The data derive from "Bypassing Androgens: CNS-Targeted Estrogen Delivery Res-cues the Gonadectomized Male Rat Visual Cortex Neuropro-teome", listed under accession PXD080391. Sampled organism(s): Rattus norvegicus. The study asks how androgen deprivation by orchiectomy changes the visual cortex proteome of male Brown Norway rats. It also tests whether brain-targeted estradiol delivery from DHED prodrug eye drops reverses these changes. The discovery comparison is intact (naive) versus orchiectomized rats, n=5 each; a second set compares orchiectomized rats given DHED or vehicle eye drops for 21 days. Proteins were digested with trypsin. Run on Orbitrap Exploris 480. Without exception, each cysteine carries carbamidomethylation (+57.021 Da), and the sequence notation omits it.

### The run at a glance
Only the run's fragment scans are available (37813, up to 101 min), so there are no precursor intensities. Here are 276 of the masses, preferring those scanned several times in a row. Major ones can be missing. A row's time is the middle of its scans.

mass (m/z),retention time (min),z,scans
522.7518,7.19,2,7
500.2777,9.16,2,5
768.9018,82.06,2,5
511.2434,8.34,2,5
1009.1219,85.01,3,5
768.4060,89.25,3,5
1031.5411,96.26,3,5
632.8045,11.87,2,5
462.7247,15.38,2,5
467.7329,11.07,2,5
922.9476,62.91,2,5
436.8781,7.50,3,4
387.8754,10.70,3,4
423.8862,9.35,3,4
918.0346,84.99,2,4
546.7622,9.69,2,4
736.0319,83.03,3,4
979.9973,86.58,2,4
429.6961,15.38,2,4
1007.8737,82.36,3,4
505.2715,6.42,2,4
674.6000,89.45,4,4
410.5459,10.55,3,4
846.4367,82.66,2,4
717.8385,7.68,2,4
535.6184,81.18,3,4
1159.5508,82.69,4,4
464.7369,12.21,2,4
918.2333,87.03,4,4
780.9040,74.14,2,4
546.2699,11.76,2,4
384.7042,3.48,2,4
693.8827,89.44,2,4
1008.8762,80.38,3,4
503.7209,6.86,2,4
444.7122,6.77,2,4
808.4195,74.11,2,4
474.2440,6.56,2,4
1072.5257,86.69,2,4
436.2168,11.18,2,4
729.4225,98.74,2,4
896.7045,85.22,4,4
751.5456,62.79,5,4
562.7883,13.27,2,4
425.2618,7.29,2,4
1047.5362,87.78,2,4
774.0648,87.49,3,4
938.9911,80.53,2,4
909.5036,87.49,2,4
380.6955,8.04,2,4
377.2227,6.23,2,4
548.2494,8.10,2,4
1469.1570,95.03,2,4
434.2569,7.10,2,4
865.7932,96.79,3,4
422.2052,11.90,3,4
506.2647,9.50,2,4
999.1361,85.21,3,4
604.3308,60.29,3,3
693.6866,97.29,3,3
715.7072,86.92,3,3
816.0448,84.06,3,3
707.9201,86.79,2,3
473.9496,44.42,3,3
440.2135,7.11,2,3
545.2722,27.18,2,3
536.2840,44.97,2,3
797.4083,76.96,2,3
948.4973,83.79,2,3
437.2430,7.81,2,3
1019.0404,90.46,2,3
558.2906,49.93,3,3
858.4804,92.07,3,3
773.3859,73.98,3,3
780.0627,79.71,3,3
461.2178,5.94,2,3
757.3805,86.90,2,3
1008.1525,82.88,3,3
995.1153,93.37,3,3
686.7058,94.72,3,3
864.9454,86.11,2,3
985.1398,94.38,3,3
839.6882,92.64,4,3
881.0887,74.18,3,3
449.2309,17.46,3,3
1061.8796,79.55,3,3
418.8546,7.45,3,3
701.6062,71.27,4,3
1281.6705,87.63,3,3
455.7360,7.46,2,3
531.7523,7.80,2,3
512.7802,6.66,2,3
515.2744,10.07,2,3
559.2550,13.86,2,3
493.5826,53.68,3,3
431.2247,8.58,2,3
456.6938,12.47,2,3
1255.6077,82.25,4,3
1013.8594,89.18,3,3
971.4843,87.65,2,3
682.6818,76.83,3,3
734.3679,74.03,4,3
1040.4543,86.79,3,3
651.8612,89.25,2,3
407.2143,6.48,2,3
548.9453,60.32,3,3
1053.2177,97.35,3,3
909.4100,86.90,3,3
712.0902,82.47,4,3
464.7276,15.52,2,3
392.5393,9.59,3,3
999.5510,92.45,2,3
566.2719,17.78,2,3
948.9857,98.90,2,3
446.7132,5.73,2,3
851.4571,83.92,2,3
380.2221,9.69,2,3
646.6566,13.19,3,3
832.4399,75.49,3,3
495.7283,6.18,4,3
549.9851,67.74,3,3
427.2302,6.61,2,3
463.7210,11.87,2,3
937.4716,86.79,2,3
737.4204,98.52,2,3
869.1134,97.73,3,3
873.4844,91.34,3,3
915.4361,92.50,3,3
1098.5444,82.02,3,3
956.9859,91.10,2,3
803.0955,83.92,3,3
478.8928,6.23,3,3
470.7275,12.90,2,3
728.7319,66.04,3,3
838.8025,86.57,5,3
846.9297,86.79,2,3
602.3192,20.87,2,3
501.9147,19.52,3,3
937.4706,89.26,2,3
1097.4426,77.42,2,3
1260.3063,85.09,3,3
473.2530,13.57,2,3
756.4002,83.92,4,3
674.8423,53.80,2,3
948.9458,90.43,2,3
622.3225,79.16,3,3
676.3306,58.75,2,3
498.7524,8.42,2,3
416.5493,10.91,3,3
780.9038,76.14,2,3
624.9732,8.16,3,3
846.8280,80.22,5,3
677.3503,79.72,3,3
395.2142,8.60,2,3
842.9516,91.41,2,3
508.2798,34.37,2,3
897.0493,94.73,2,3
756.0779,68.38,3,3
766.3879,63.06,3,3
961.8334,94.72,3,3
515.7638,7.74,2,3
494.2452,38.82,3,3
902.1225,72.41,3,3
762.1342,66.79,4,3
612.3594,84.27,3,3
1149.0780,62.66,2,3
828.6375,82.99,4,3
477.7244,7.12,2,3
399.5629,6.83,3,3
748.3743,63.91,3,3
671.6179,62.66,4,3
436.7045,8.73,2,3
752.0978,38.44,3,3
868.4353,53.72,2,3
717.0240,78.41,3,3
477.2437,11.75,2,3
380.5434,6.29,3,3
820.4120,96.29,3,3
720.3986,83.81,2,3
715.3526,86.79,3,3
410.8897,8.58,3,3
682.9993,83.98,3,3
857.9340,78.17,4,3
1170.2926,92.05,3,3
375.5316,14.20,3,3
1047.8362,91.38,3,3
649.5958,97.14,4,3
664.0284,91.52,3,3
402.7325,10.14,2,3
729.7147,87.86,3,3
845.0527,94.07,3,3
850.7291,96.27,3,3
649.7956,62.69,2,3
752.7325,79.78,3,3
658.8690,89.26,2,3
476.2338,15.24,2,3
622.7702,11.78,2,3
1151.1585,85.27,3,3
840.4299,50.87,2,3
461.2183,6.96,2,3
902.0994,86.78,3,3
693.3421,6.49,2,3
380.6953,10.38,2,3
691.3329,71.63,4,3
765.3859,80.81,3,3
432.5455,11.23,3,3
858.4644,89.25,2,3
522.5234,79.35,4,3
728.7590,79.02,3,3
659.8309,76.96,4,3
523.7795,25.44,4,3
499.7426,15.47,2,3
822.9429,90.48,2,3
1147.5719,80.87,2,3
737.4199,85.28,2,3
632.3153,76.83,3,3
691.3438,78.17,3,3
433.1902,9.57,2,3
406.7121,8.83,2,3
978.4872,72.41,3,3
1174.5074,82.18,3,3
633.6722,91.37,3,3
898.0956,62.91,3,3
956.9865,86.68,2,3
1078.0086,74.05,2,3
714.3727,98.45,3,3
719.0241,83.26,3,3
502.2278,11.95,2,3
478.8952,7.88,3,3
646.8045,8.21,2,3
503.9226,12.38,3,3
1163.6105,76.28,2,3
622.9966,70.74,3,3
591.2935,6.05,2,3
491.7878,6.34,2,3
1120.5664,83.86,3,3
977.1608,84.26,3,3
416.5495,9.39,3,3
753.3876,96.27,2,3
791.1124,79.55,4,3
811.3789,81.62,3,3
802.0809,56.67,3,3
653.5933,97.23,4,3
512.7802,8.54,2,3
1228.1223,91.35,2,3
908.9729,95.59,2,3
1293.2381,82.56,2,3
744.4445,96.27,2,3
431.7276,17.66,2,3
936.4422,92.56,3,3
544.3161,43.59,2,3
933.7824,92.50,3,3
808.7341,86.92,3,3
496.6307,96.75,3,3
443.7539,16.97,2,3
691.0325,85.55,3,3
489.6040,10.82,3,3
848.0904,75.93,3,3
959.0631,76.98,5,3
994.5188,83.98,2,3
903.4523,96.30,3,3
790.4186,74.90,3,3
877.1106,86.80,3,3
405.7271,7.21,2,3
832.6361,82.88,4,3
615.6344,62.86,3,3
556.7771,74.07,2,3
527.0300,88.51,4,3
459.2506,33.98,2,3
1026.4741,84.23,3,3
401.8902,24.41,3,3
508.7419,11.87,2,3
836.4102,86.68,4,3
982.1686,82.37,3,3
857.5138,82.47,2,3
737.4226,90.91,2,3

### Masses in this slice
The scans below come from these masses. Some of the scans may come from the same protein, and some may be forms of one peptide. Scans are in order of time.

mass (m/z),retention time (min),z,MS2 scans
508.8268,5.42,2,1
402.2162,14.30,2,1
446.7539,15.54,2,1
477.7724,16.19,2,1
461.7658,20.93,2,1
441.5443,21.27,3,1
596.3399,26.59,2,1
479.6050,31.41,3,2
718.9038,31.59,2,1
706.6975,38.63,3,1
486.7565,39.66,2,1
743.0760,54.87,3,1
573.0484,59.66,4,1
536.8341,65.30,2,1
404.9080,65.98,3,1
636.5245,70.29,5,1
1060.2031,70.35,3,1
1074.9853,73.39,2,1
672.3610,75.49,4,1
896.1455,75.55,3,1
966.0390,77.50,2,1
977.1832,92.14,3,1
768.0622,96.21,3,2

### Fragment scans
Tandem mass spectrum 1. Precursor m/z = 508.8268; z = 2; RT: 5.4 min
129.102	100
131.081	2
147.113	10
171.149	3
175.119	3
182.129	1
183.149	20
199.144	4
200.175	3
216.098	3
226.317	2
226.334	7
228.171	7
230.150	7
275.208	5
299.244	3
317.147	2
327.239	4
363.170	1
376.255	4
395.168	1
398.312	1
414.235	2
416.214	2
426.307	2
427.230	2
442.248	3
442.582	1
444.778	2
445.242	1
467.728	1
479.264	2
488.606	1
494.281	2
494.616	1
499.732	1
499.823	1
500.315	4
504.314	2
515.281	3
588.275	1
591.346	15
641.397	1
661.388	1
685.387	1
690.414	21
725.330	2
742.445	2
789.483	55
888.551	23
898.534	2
Best match: KVVVSQTKK
Assignment confidence: 99%
Source protein: Nucleolin (Ncl, P13383)
Fragment assignments: 129.102 y1-H2O+; 147.113 y1+; 171.149 internal-VV-CO; 199.144 internal-VV; 200.175 a2+; 216.098 internal-SQ; 228.171 b2+; 230.150 internal-TK; 275.208 y2+; 299.244 a3+; 317.147 internal-SQT; 327.239 b3+; 376.255 y3+; 398.312 a4+; 414.235 internal-VVSQ; 416.214 internal-VSQT; 426.307 b4+; 444.778 y8++; 445.242 internal-SQTK; 499.823 parent-H2O++; 500.315 parent-NH3++; 504.314 y4+; 591.346 y5+; 641.397 b6+; 690.414 y6+; 742.445 b7+; 789.483 y7+; 888.551 y8+

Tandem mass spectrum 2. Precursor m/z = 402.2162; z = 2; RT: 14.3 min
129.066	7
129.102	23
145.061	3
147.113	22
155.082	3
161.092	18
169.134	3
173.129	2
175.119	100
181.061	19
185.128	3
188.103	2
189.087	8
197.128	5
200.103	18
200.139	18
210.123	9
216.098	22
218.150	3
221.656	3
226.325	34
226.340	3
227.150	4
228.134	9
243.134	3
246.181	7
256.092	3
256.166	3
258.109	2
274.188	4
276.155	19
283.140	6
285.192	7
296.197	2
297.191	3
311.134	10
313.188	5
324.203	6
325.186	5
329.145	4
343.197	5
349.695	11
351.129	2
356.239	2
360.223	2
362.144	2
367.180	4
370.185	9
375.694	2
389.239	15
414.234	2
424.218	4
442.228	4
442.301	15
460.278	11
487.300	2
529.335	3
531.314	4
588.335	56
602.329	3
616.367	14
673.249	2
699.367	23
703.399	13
Best match: SQGAALEK
Assignment confidence: 99%
Source protein: Malate dehydrogenase, cytoplasmic (Mdh1, O88989)
Fragment assignments: 129.102 y1-H2O+; 147.113 y1+; 188.103 a2+; 200.103 internal-GAA; 216.098 b2+; 256.092 b3-NH3+; 256.166 internal-AAL; 276.155 y2+; 313.188 internal-GAAL; 349.695 y7-H2O++; 389.239 y3+; 460.278 y4+; 531.314 y5+; 588.335 y6+; 699.367 y7-NH3+

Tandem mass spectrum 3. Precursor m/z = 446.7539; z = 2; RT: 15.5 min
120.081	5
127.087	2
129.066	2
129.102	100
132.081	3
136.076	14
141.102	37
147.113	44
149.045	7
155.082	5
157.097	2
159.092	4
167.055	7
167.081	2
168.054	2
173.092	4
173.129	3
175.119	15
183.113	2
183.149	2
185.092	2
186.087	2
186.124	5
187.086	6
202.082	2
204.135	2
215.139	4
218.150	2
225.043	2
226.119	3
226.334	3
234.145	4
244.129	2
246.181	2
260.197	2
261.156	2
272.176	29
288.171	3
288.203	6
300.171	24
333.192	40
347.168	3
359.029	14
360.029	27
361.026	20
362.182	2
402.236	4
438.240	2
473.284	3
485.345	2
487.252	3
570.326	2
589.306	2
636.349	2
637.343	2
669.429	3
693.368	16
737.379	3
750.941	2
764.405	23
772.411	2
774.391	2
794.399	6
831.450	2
Best match: KAGYLNAR
Assignment confidence: 90%
Source protein: Adaptor protein, phosphotyrosine interacting with PH domain and leucine zipper 1 (Appl1, D3ZWA8)
Fragment assignments: 136.076 Imm-Y; 175.119 y1+; 183.113 b2-NH3+; 438.240 parent-NH3++; 473.284 y4+; 636.349 y5+; 693.368 y6+; 764.405 y7+

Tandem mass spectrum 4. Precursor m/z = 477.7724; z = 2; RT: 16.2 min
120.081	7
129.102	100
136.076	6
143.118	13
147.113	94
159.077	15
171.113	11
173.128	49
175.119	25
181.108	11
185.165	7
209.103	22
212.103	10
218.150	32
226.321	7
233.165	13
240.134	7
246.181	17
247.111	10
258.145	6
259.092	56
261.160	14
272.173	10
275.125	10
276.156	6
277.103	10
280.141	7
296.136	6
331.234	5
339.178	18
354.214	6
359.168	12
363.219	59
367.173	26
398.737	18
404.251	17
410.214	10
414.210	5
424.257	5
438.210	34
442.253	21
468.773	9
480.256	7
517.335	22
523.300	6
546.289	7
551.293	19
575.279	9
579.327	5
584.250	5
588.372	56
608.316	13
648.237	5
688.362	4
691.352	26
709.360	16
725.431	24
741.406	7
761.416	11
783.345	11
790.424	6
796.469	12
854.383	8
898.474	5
Best match: ASAAIHLGSK
Assignment confidence: 80%
Not ruled out: ASAAHILGSK - 15%
Source protein: Zinc finger protein 708 (Zfp708, M0RCH3), if the peptide is right
Fragment assignments under the best match: 129.102 y1-H2O+; 147.113 y1+; 159.077 b2+; 212.103 b3-H2O+; 240.134 internal-LGS-H2O; 258.145 internal-LGS; 354.214 y7-H2O++; 363.219 y7++; 398.737 y8++; 404.251 y4+; 442.253 y9++; 523.300 y5-H2O+; 551.293 b6+; 725.431 y7+; 790.424 b9-H2O+; 796.469 y8+
Probably mixed in: HHEDEIDHHSKEIER/4 at m/z 478.47, with 175.119 y1+; 275.125 b2+; 546.289 y4+; 648.237 b5+; 761.416 y6+; 898.474 y7+

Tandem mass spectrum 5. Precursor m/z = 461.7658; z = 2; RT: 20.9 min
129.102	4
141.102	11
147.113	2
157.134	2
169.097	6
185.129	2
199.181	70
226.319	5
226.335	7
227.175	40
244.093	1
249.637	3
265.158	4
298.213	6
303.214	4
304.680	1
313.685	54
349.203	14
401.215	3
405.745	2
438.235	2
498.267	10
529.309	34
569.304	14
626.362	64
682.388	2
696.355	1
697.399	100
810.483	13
Best match: unidentified

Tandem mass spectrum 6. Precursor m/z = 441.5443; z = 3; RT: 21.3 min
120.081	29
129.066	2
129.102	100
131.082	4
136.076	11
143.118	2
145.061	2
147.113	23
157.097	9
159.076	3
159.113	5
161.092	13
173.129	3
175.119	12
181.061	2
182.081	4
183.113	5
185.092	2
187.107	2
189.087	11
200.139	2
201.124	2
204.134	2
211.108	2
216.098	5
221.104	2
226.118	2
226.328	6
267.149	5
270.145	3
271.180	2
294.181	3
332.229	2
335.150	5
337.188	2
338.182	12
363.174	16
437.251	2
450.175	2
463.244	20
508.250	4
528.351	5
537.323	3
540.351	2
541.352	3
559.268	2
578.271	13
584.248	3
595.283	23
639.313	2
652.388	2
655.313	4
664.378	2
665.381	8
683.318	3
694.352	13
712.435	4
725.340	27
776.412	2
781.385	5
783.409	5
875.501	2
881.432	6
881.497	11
Best match: ASKDTHVMDYR
Assignment confidence: 90%
Source protein: Proteasome activator complex subunit 2 (Psme2, Q63798)
Fragment assignments: 131.082 a2+; 136.076 Imm-Y; 159.076 b2+; 175.119 y1+; 270.145 b3-NH3+; 338.182 y2+; 584.248 y4+; 683.318 y5+

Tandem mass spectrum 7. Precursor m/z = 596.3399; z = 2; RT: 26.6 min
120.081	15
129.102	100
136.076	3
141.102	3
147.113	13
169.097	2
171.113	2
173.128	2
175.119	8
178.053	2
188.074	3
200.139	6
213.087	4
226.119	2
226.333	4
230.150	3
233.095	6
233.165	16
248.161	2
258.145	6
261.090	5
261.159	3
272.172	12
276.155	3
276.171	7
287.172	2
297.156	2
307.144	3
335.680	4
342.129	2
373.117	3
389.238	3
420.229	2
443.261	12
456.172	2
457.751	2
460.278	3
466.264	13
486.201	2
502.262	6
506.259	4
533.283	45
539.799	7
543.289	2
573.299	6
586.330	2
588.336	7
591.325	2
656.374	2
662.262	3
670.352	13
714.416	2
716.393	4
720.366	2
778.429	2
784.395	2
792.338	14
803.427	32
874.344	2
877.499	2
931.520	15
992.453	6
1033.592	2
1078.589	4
Against scan 2, the neutral mass is about 388.25 Da heavier. Recurring here: scan 2's y1+, y2+, y3+, y4+ and y6+.
Best match: IFKSQGAALEK
Assignment confidence: 99%
Source protein: Malate dehydrogenase, cytoplasmic (Mdh1, O88989)
Fragment assignments: 120.081 Imm-F; 129.102 y1-H2O+; 147.113 y1+; 233.165 a2+; 258.145 y2-H2O+; 261.159 b2+; 276.155 y2+; 389.238 y3+; 457.751 y9-NH3++; 460.278 y4+; 466.264 y9++; 539.799 y10++; 586.330 b5-H2O+; 588.336 y6+; 716.393 y7+; 931.520 y9+; 1078.589 y10+
Probably mixed in: DKDSSEPDENPATEPR/3 at m/z 596.26, with 175.119 y1+; 272.172 y2+; 502.262 y4+; 573.299 y5+; 662.262 b6+; 670.352 y6+; 784.395 y7+; 874.344 b8+

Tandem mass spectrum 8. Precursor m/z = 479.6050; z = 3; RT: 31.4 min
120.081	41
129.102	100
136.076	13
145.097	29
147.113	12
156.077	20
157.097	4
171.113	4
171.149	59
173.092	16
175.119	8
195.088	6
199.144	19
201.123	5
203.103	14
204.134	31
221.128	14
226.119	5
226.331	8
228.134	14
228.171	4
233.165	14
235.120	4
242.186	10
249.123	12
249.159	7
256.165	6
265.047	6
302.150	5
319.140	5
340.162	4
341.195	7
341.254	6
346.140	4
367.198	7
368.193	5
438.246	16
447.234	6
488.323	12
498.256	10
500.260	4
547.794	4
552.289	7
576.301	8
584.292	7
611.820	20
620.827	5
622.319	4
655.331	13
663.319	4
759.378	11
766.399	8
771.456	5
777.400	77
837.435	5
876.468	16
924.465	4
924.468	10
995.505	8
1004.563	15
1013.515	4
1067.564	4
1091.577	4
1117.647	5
Best match: ATFIKVPQNPHGK
Assignment confidence: 99%
Source protein: Nucleolin (Ncl, P13383)
Fragment assignments: 120.081 Imm-F; 129.102 y1-H2O+; 145.097 a2+; 147.113 y1+; 173.092 b2+; 204.134 y2+; 302.150 b3-H2O+; 340.162 internal-PQN; 341.195 y3+; 341.254 internal-IKV; 438.246 y4+; 488.323 internal-FIKV; 552.289 y5+; 663.319 y6-NH3+; 777.400 y7+; 876.468 y8+; 1004.563 y9+; 1117.647 y10+

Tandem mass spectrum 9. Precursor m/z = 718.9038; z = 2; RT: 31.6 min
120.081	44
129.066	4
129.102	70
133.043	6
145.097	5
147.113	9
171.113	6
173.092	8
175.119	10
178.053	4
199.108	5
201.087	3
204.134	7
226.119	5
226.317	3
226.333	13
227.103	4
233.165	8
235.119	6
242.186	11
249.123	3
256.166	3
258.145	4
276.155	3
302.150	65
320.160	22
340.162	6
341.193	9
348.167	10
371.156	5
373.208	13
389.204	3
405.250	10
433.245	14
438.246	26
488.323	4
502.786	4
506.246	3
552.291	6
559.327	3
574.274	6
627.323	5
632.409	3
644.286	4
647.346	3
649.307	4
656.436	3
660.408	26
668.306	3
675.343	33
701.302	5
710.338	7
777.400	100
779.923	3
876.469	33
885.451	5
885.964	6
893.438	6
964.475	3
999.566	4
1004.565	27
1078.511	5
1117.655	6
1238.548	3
Same neutral mass as scan 8, at another charge and at about the same time. Shared peaks include scan 8's y2+, y3+, y4+, y5+, y7+, y8+, y9+ and y10+.
Best match: ATFIKVPQNPHGK
Assignment confidence: 99%
Source protein: Nucleolin (Ncl, P13383)
Fragment assignments: 120.081 Imm-F; 129.102 y1-H2O+; 145.097 a2+; 147.113 y1+; 173.092 b2+; 204.134 y2+; 226.119 internal-PQ; 235.119 internal-PH; 242.186 internal-IK; 249.123 internal-TF; 302.150 b3-H2O+; 320.160 b3+; 340.162 internal-PQN; 341.193 y3+; 389.204 y7++; 405.250 a4+; 433.245 b4+; 438.246 y4+; 488.323 internal-FIKV; 502.786 y9++; 552.291 y5+; 559.327 y10++; 574.274 internal-PQNPH; 632.409 a6+; 660.408 b6+; 777.400 y7+; 876.469 y8+; 999.566 b9+; 1004.565 y9+; 1117.655 y10+
Probably mixed in: TPCNAGTFSQPEK/2 at m/z 718.83, with 199.108 b2+; 276.155 y2+; 373.208 y3+; 893.438 y8+; 964.475 y9+; 1078.511 y10+; 1238.548 y11+

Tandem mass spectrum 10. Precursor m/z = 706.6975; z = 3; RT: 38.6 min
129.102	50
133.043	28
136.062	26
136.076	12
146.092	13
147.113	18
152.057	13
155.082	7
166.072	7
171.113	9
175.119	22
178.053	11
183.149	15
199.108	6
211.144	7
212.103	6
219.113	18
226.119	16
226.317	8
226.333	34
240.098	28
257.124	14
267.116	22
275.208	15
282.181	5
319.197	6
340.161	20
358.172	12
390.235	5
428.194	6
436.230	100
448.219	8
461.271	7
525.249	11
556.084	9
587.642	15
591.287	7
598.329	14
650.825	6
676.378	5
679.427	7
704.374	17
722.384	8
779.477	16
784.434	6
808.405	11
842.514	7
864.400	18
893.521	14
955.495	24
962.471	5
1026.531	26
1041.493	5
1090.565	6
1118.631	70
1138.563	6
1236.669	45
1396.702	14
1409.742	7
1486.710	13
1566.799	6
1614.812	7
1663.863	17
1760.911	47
Best match: QQTPPGLCPLAGNSVHADKK
Assignment confidence: 99%
Source protein: Oligoribonuclease, mitochondrial (Rexo2, Q5U1X1)
Fragment assignments: 129.102 y1-H2O+; 133.043 Imm-C(cam); 147.113 y1+; 240.098 b2-NH3+; 257.124 b2+; 275.208 y2+; 282.181 internal-PLA; 340.161 b3-H2O+; 358.172 b3+; 390.235 y3+; 428.194 internal-PGLC; 461.271 y4+; 525.249 internal-PPGLC; 587.642 y17+++; 591.287 b6-H2O+; 598.329 y5+; 704.374 b7-H2O+; 722.384 b7+; 784.434 y7+; 864.400 b8-H2O+; 955.495 y9+; 1026.531 y10+; 1236.669 y12+; 1396.702 y13+; 1566.799 y15+; 1663.863 y16+; 1760.911 y17+
Probably mixed in: YMPQNPHIIATK/2 at m/z 706.87, with 319.197 y3+; 779.477 y7+; 893.521 y8+; 1118.631 y10+

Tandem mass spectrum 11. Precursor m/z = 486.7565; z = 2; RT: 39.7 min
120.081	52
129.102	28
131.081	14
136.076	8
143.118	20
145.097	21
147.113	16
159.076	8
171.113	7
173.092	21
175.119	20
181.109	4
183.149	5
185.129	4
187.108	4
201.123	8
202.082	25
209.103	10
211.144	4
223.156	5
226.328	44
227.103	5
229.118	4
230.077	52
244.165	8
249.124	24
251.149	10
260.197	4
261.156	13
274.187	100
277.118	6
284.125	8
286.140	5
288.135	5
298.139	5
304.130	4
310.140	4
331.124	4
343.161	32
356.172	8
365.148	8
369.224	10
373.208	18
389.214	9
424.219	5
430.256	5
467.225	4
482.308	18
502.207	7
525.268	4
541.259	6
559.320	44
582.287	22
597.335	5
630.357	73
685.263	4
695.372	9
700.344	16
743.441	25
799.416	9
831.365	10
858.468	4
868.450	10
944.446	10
Best match: NDLAAVDVR
Assignment confidence: 90%
Source protein: Nucleolin (Ncl, P13383)
Fragment assignments: 143.118 internal-AV-CO; 171.113 internal-AV; 175.119 y1+; 185.129 internal-LA; 201.123 internal-DL-CO; 202.082 a2+; 229.118 internal-DL; 230.077 b2+; 274.187 y2+; 286.140 internal-AVD; 343.161 b3+; 389.214 y3+; 467.225 b5-H2O+; 559.320 y5+; 630.357 y6+; 743.441 y7+; 858.468 y8+
Probably mixed in: EFLGTYNK/2 at m/z 486.25, with 147.113 y1+; 261.156 y2+; 277.118 b2+; 424.219 y3+; 525.268 y4+; 582.287 y5+; 695.372 y6+

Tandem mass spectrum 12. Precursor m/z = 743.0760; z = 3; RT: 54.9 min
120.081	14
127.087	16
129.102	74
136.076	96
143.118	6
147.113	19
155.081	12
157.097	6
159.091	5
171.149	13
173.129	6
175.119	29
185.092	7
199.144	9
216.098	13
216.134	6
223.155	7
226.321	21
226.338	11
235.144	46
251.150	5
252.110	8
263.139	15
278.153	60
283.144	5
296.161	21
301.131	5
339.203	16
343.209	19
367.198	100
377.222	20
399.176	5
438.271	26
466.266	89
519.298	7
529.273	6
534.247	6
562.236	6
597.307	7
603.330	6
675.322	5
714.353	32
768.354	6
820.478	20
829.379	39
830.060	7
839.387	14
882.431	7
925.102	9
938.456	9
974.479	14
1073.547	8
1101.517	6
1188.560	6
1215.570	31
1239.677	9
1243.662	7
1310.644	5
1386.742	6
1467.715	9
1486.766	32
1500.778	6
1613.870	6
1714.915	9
Best match: VVTNVTLNFGPQHPAAHGVLR
Assignment confidence: 90%
Source protein: NADH dehydrogenase [ubiquinone] iron-sulfur protein 2, mitochondrial (Ndufs2, Q641Y2)
Fragment assignments: 120.081 Imm-F; 171.149 a2+; 175.119 y1+; 199.144 b2+; 820.478 y8+; 1239.677 y12+; 1386.742 y13+; 1500.778 y14+; 1613.870 y15+; 1714.915 y16+

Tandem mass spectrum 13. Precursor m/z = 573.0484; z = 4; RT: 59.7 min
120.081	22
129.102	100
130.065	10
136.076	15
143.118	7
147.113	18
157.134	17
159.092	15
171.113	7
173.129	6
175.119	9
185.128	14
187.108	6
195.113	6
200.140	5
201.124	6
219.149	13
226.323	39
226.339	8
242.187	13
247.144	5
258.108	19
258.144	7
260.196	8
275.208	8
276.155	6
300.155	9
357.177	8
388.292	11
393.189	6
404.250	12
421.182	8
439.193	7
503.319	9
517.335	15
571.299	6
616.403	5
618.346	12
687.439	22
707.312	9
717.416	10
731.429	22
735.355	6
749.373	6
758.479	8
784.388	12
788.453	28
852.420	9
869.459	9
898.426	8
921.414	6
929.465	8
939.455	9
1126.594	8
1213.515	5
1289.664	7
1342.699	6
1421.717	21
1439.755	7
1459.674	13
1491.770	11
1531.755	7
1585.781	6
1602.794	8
Best match: ETAHWKPPPWNDVDVLKEK
Assignment confidence: 99%
Source protein: NADH dehydrogenase [ubiquinone] iron-sulfur protein 2, mitochondrial (Ndufs2, Q641Y2)
Fragment assignments: 129.102 y1-H2O+; 147.113 y1+; 159.092 Imm-W; 258.144 y2-H2O+; 276.155 y2+; 404.250 y3+; 421.182 b4-H2O+; 439.193 b4+; 517.335 y4+; 616.403 y5+; 707.312 internal-PPPWND; 731.429 y6+; 735.355 b6-H2O+; 929.465 b8-H2O+; 1342.699 y11+; 1439.755 y12+; 1459.674 b12+

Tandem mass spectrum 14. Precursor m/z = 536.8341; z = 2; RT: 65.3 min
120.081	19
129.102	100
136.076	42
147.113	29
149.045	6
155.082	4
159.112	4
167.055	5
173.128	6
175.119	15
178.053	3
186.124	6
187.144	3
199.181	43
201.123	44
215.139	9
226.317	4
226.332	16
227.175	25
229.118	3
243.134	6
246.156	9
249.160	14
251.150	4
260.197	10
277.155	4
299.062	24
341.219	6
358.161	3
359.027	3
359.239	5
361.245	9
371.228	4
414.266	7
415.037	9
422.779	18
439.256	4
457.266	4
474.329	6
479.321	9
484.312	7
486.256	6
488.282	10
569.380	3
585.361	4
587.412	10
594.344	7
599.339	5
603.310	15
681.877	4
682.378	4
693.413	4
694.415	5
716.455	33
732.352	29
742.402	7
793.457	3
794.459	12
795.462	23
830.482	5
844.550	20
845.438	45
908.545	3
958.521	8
Best match: DLKEILTLK
Assignment confidence: 99%
Source protein: Adaptor protein, phosphotyrosine interacting with PH domain and leucine zipper 1 (Appl1, D3ZWA8)
Fragment assignments: 129.102 y1-H2O+; 147.113 y1+; 201.123 a2+; 229.118 b2+; 260.197 y2+; 361.245 y3+; 371.228 internal-LKE; 414.266 y7-NH3++; 422.779 y7++; 457.266 internal-EILT; 474.329 y4+; 479.321 y8++; 484.312 internal-LKEI; 486.256 b4+; 587.412 y5+; 599.339 b5+; 694.415 b6-H2O+; 716.455 y6+; 795.462 b7-H2O+; 844.550 y7+; 908.545 b8-H2O+
Probably mixed in: LLIEDLEAR/2 at m/z 536.31, with 175.119 y1+; 227.175 b2+; 246.156 y2+; 488.282 y4+; 603.310 y5+; 732.352 y6+; 845.438 y7+; 958.521 y8+

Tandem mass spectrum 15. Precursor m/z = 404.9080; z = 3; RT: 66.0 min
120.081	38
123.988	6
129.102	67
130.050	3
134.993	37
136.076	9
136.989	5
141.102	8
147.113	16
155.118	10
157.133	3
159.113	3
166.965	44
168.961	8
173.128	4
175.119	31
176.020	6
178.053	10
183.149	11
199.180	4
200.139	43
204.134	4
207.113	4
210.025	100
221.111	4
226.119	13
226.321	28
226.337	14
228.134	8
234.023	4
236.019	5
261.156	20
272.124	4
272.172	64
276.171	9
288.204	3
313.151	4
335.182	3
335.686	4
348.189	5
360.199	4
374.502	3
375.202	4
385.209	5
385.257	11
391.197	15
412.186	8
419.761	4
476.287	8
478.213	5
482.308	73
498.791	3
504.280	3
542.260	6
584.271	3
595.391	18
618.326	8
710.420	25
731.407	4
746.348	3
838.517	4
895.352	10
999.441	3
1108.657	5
Best match: NIFKDLPLPR
Assignment confidence: 99%
Source protein: Enoyl-[acyl-carrier-protein] reductase, mitochondrial (Mecr, Q9Z311)
Fragment assignments: 120.081 Imm-F; 175.119 y1+; 200.139 a2+; 228.134 b2+; 272.172 y2+; 375.202 b3+; 385.257 y3+; 391.197 internal-FKD; 419.761 y7++; 482.308 y4+; 504.280 internal-IFKD; 595.391 y5+; 618.326 b5+; 710.420 y6+; 731.407 b6+; 838.517 y7+

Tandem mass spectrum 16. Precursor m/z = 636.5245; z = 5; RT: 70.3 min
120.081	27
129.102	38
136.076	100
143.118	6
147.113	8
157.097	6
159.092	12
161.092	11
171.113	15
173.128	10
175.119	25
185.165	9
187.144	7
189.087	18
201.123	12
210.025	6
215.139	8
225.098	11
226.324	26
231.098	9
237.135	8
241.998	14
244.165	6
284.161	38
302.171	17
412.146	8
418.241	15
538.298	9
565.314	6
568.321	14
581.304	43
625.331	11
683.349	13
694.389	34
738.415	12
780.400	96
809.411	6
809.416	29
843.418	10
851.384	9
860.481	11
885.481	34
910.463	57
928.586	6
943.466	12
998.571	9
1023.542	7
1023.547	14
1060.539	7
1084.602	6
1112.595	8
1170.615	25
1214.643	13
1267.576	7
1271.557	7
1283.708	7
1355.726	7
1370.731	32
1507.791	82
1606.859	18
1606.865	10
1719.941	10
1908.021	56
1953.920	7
Best match: LGVTADDVKNVIIWGNHSSTQYPDVNHAK
Assignment confidence: 90%
Source protein: Malate dehydrogenase, cytoplasmic (Mdh1, O88989)
Fragment assignments: 129.102 y1-H2O+; 136.076 Imm-Y; 143.118 a2+; 147.113 y1+; 159.092 Imm-W; 171.113 b2+; 201.123 y2-NH3+; 568.321 y5+; 683.349 y6+; 780.400 y7+; 943.466 y8+; 1084.602 a11+; 1112.595 b11+; 1953.920 y17+
Probably mixed in: STLVHSLFLTDLYKDR/3 at m/z 636.68, with 175.119 y1+; 189.087 b2+; 302.171 b3+; 418.241 y3+; 538.298 b5+; 581.304 y4+; 625.331 b6+; 694.389 y5+; 738.415 b7+; 809.416 y6+; 885.481 b8+; 910.463 y7+; 998.571 b9+; 1023.547 y8+; 1170.615 y9+; 1214.643 b11+; 1370.731 y11+; 1507.791 y12+; 1606.859 y13+; 1719.941 y14+

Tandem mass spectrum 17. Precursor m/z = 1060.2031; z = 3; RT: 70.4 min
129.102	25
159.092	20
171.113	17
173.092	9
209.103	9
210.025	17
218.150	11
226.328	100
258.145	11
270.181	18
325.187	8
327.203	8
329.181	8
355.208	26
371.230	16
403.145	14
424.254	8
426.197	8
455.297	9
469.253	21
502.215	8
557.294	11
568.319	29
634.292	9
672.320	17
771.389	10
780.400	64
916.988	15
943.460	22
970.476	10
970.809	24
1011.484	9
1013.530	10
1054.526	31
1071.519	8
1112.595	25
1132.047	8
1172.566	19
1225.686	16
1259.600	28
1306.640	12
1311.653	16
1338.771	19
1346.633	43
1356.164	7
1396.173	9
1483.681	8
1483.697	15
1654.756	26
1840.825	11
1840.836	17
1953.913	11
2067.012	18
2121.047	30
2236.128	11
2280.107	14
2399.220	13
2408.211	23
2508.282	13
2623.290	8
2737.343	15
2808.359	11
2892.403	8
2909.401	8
Same neutral mass as scan 16, in a different charge state and at about the same time. Shared peaks include that scan's b2+, b11+, y5+, y7+, y8+ and y17+.
Best match: LGVTADDVKNVIIWGNHSSTQYPDVNHAK
Assignment confidence: 99%
Source protein: Malate dehydrogenase, cytoplasmic (Mdh1, O88989)
Fragment assignments: 129.102 y1-H2O+; 159.092 Imm-W; 171.113 b2+; 173.092 internal-TA; 209.103 internal-HA; 218.150 y2+; 258.145 internal-GVT; 270.181 b3+; 327.203 internal-NVI; 329.181 internal-GVTA; 355.208 y3+; 371.230 b4+; 403.145 internal-TADD; 424.254 b5-H2O+; 426.197 internal-PDVN; 455.297 internal-KNVI; 469.253 y4+; 557.294 b6+; 568.319 y5+; 634.292 internal-PDVNHA; 672.320 b7+; 771.389 b8+; 780.400 y7+; 916.988 b17++; 943.460 y8+; 970.476 y26+++; 970.809 y26+++ M+1; 1013.530 b10+; 1071.519 y9+; 1112.595 b11+; 1132.047 y20-NH3++; 1172.566 y10+; 1225.686 b12+; 1259.600 y11+; 1311.653 y23++; 1338.771 b13+; 1346.633 y12+; 1396.173 y25-NH3++; 1483.697 y13+; 1654.756 y15+; 1840.836 y16+; 1953.913 y17+; 2067.012 y18+; 2236.128 b21+; 2280.107 y20+; 2399.220 b22+; 2408.211 y21+; 2737.343 y24+; 2808.359 y25+; 2892.403 y26-NH3+; 2909.401 y26+

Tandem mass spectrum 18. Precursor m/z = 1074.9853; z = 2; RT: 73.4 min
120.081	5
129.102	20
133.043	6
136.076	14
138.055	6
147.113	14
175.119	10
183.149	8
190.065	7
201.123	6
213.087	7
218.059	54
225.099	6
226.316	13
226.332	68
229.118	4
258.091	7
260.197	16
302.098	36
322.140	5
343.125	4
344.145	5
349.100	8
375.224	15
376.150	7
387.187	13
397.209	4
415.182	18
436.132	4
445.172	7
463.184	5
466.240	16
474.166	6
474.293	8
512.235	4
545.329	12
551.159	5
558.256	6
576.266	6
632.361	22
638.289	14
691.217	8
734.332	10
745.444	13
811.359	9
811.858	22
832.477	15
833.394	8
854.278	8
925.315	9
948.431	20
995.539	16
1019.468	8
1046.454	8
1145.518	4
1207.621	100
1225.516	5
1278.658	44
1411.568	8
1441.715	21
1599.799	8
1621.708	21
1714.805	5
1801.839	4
Best match: ADDLLPLGEDQTQDGDFGSR
Assignment confidence: 90%
Source protein: U4/U6.U5 tri-snRNP-associated protein 1 (Sart1, Q5XIW8)
Fragment assignments: 120.081 Imm-F; 175.119 y1+; 302.098 b3+; 387.187 a4+; 415.182 b4+; 466.240 y4+; 638.289 y6+; 811.359 y15++; 1225.516 y11+; 1411.568 y13+; 1621.708 y15+

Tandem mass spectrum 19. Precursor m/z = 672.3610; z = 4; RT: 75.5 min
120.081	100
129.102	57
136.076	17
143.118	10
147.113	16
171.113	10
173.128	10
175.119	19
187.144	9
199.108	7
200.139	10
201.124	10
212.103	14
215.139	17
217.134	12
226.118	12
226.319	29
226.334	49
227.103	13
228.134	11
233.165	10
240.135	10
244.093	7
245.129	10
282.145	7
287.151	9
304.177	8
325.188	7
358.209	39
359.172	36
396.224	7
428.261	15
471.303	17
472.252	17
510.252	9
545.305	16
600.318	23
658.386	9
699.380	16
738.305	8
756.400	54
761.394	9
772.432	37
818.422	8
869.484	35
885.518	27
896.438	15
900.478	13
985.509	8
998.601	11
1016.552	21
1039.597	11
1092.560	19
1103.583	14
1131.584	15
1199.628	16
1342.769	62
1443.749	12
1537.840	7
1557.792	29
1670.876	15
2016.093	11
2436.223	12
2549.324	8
Best match: KQKIEGSEPTTPFNLFIGNLNPNK
Assignment confidence: 90%
Source protein: Nucleolin (Ncl, P13383)
Fragment assignments: 120.081 b2-H2O++; 129.102 y1-H2O+; 147.113 y1+; 240.135 b2-NH3+; 325.188 internal-LNP; 358.209 y3+; 359.172 internal-PFN; 472.252 y4+; 600.318 b11++; 699.380 y6+; 756.400 y7+; 869.484 y8+; 900.478 b8+; 1016.552 y9+; 1199.628 b11+; 1443.749 b13+; 1557.792 b14+; 1670.876 b15+
Probably mixed in: RDFKVDQEIINIIQER/3 at m/z 672.70, with 175.119 y1+; 545.305 y4+; 658.386 y5+; 761.394 b6+; 772.432 y6+; 885.518 y7+; 998.601 y8+; 1131.584 b9+

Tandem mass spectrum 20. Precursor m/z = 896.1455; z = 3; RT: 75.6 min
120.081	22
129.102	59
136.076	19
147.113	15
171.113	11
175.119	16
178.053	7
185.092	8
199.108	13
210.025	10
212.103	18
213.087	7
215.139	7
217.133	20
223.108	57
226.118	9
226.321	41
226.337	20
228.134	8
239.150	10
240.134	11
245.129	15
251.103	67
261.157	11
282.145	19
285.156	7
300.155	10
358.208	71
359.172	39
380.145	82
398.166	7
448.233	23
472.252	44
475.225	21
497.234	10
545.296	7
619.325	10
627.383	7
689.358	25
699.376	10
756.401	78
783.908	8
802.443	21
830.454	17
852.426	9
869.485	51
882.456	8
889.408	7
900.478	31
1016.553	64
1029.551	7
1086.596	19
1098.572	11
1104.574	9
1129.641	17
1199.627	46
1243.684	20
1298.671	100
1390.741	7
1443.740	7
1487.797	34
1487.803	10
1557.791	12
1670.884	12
The same neutral mass as scan 19, at another charge and at about the same time. Recurring here: that scan's b15+, y1+, y3+, y4+, y6+, y7+, y8+ and y9+.
Best match: KQKIEGSEPTTPFNLFIGNLNPNK
Assignment confidence: 99%
Source protein: Nucleolin (Ncl, P13383)
Fragment assignments: 120.081 b2-H2O++; 129.102 y1-H2O+; 147.113 y1+; 239.150 b2-H2O+; 240.134 b2-NH3+; 261.157 y2+; 282.145 internal-IEG-H2O; 285.156 internal-IGN; 300.155 internal-IEG; 358.208 y3+; 359.172 internal-PFN; 472.252 y4+; 619.325 internal-PFNLF; 627.383 b5+; 699.376 y6+; 756.401 y7+; 869.485 y8+; 900.478 b8+; 1016.553 y9+; 1098.572 b10+; 1129.641 y10+; 1199.627 b11+; 1243.684 y11+; 1390.741 y12+; 1443.740 b13+; 1487.803 y13+; 1557.791 b14+; 1670.884 b15+

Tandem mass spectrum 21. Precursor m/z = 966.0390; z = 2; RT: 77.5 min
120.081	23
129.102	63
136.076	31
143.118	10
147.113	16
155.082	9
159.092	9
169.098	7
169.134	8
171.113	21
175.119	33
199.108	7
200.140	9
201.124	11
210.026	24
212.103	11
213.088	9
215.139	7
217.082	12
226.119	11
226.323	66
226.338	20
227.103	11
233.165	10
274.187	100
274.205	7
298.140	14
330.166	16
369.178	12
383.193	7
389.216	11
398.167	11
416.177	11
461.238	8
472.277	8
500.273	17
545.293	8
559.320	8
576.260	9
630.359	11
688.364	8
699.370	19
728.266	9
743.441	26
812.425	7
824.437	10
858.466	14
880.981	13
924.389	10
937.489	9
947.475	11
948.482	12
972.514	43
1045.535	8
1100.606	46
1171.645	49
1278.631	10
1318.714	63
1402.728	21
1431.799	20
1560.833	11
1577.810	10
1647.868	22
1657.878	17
Compared with scan 11, the neutral mass is about 958.56 Da heavier. Shared peaks include scan 11's y1+, y2+, y3+, y5+, y6+, y7+ and y8+.
Best match: VAISELFAKNDLAAVDVR
Assignment confidence: 90%
Source protein: Nucleolin (Ncl, P13383)
Fragment assignments: 120.081 Imm-F; 143.118 a2+; 171.113 b2+; 175.119 y1+; 200.140 internal-AK; 201.124 internal-IS; 217.082 internal-SE; 274.187 y2+; 330.166 internal-ISE; 389.216 y3+; 461.238 internal-ELFA; 472.277 a5+; 500.273 b5+; 559.320 y5+; 630.359 y6+; 743.441 y7+; 824.437 y15++; 858.466 y8+; 880.981 y16++; 972.514 y9+; 1100.606 y10+; 1171.645 y11+; 1318.714 y12+; 1431.799 y13+; 1560.833 y14+; 1647.868 y15+; 1657.878 b16+

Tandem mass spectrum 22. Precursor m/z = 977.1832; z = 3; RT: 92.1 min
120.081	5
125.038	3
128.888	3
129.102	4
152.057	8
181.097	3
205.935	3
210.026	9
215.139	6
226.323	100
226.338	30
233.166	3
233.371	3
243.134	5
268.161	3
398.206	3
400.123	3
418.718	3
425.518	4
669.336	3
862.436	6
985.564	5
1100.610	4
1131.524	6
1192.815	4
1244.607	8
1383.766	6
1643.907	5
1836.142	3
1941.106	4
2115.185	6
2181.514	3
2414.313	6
Best match: IEGSEPTTPFNLFIGNLNPNKSVAELK
Assignment confidence: 60%
Source protein: Nucleolin (Ncl, P13383), if the peptide is right
Fragment assignments: 120.081 Imm-F; 129.102 y1-H2O+; 215.139 a2+; 243.134 b2+; 985.564 y9+; 1383.766 y13+; 1643.907 y15+; 2115.185 y19+; 2414.313 y22+

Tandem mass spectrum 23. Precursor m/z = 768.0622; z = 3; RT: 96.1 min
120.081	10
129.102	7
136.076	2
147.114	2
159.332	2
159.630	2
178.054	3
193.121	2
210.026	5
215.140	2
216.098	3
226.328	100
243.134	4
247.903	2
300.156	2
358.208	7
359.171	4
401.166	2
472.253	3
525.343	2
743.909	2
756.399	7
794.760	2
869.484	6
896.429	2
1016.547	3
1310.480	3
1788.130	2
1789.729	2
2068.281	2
Relative to scan 20, this peptide measures about 384.25 Da lighter. The peaks in common include that scan's y1+, y3+, y4+, y7+, y8+ and y9+. Moved by the same mass: scan 20's b5+ to 243.134 (b2+ here).
Best match: IEGSEPTTPFNLFIGNLNPNK
Assignment confidence: 90%
Source protein: Nucleolin (Ncl, P13383)
Fragment assignments: 120.081 Imm-F; 129.102 y1-H2O+; 147.114 y1+; 215.140 a2+; 243.134 b2+; 300.156 b3+; 358.208 y3+; 359.171 internal-PFN; 472.253 y4+; 756.399 y7+; 869.484 y8+; 1016.547 y9+

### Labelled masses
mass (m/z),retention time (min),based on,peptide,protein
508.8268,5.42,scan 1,KVVVSQTKK,Ncl
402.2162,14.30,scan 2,SQGAALEK,Mdh1
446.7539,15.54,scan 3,KAGYLNAR,Appl1
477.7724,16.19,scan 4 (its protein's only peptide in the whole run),ASAAIHLGSK (uncertain),"Zfp708, if the peptide is right (rests on one peptide)"
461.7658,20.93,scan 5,unknown,-
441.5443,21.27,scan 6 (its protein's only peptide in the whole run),ASKDTHVMDYR,Psme2 (rests on one peptide)
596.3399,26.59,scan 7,IFKSQGAALEK,Mdh1
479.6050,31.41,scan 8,ATFIKVPQNPHGK,Ncl
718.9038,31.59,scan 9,ATFIKVPQNPHGK,Ncl
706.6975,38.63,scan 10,QQTPPGLCPLAGNSVHADKK,Rexo2
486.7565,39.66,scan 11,NDLAAVDVR,Ncl
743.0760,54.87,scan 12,VVTNVTLNFGPQHPAAHGVLR,Ndufs2
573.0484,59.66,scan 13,ETAHWKPPPWNDVDVLKEK,Ndufs2
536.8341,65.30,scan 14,DLKEILTLK,Appl1
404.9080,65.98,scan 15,NIFKDLPLPR,Mecr
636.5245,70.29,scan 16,LGVTADDVKNVIIWGNHSSTQYPDVNHAK,Mdh1
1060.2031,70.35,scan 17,LGVTADDVKNVIIWGNHSSTQYPDVNHAK,Mdh1
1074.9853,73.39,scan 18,ADDLLPLGEDQTQDGDFGSR,Sart1
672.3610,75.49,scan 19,KQKIEGSEPTTPFNLFIGNLNPNK,Ncl
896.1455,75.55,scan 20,KQKIEGSEPTTPFNLFIGNLNPNK,Ncl
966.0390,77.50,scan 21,VAISELFAKNDLAAVDVR,Ncl
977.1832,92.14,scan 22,IEGSEPTTPFNLFIGNLNPNKSVAELK (uncertain),"Ncl, if the peptide is right"
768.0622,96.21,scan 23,IEGSEPTTPFNLFIGNLNPNK,Ncl

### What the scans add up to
- Scans 1, 8, 9, 11, 19, 20, 21 and 23: 6 peptides of Nucleolin (Ncl, P13383). These scans cover residues 63-71, 299-322, 329-346 and 512-524 of its 713 residues. Scan 22 may belong here too.
- Scans 2, 7, 16 and 17: 3 peptides of Malate dehydrogenase, cytoplasmic (Mdh1, O88989). These scans cover residues 108-118 and 171-199 of its 334 residues.
- Scans 3 and 14: 2 peptides of Adaptor protein, phosphotyrosine interacting with PH domain and leucine zipper 1 (Appl1, D3ZWA8). These scans cover residues 122-130 and 280-287 of its 706 residues.
- Scans 12 and 13: 2 peptides of NADH dehydrogenase [ubiquinone] iron-sulfur protein 2, mitochondrial (Ndufs2, Q641Y2). These scans cover residues 57-96 of its 463 residues.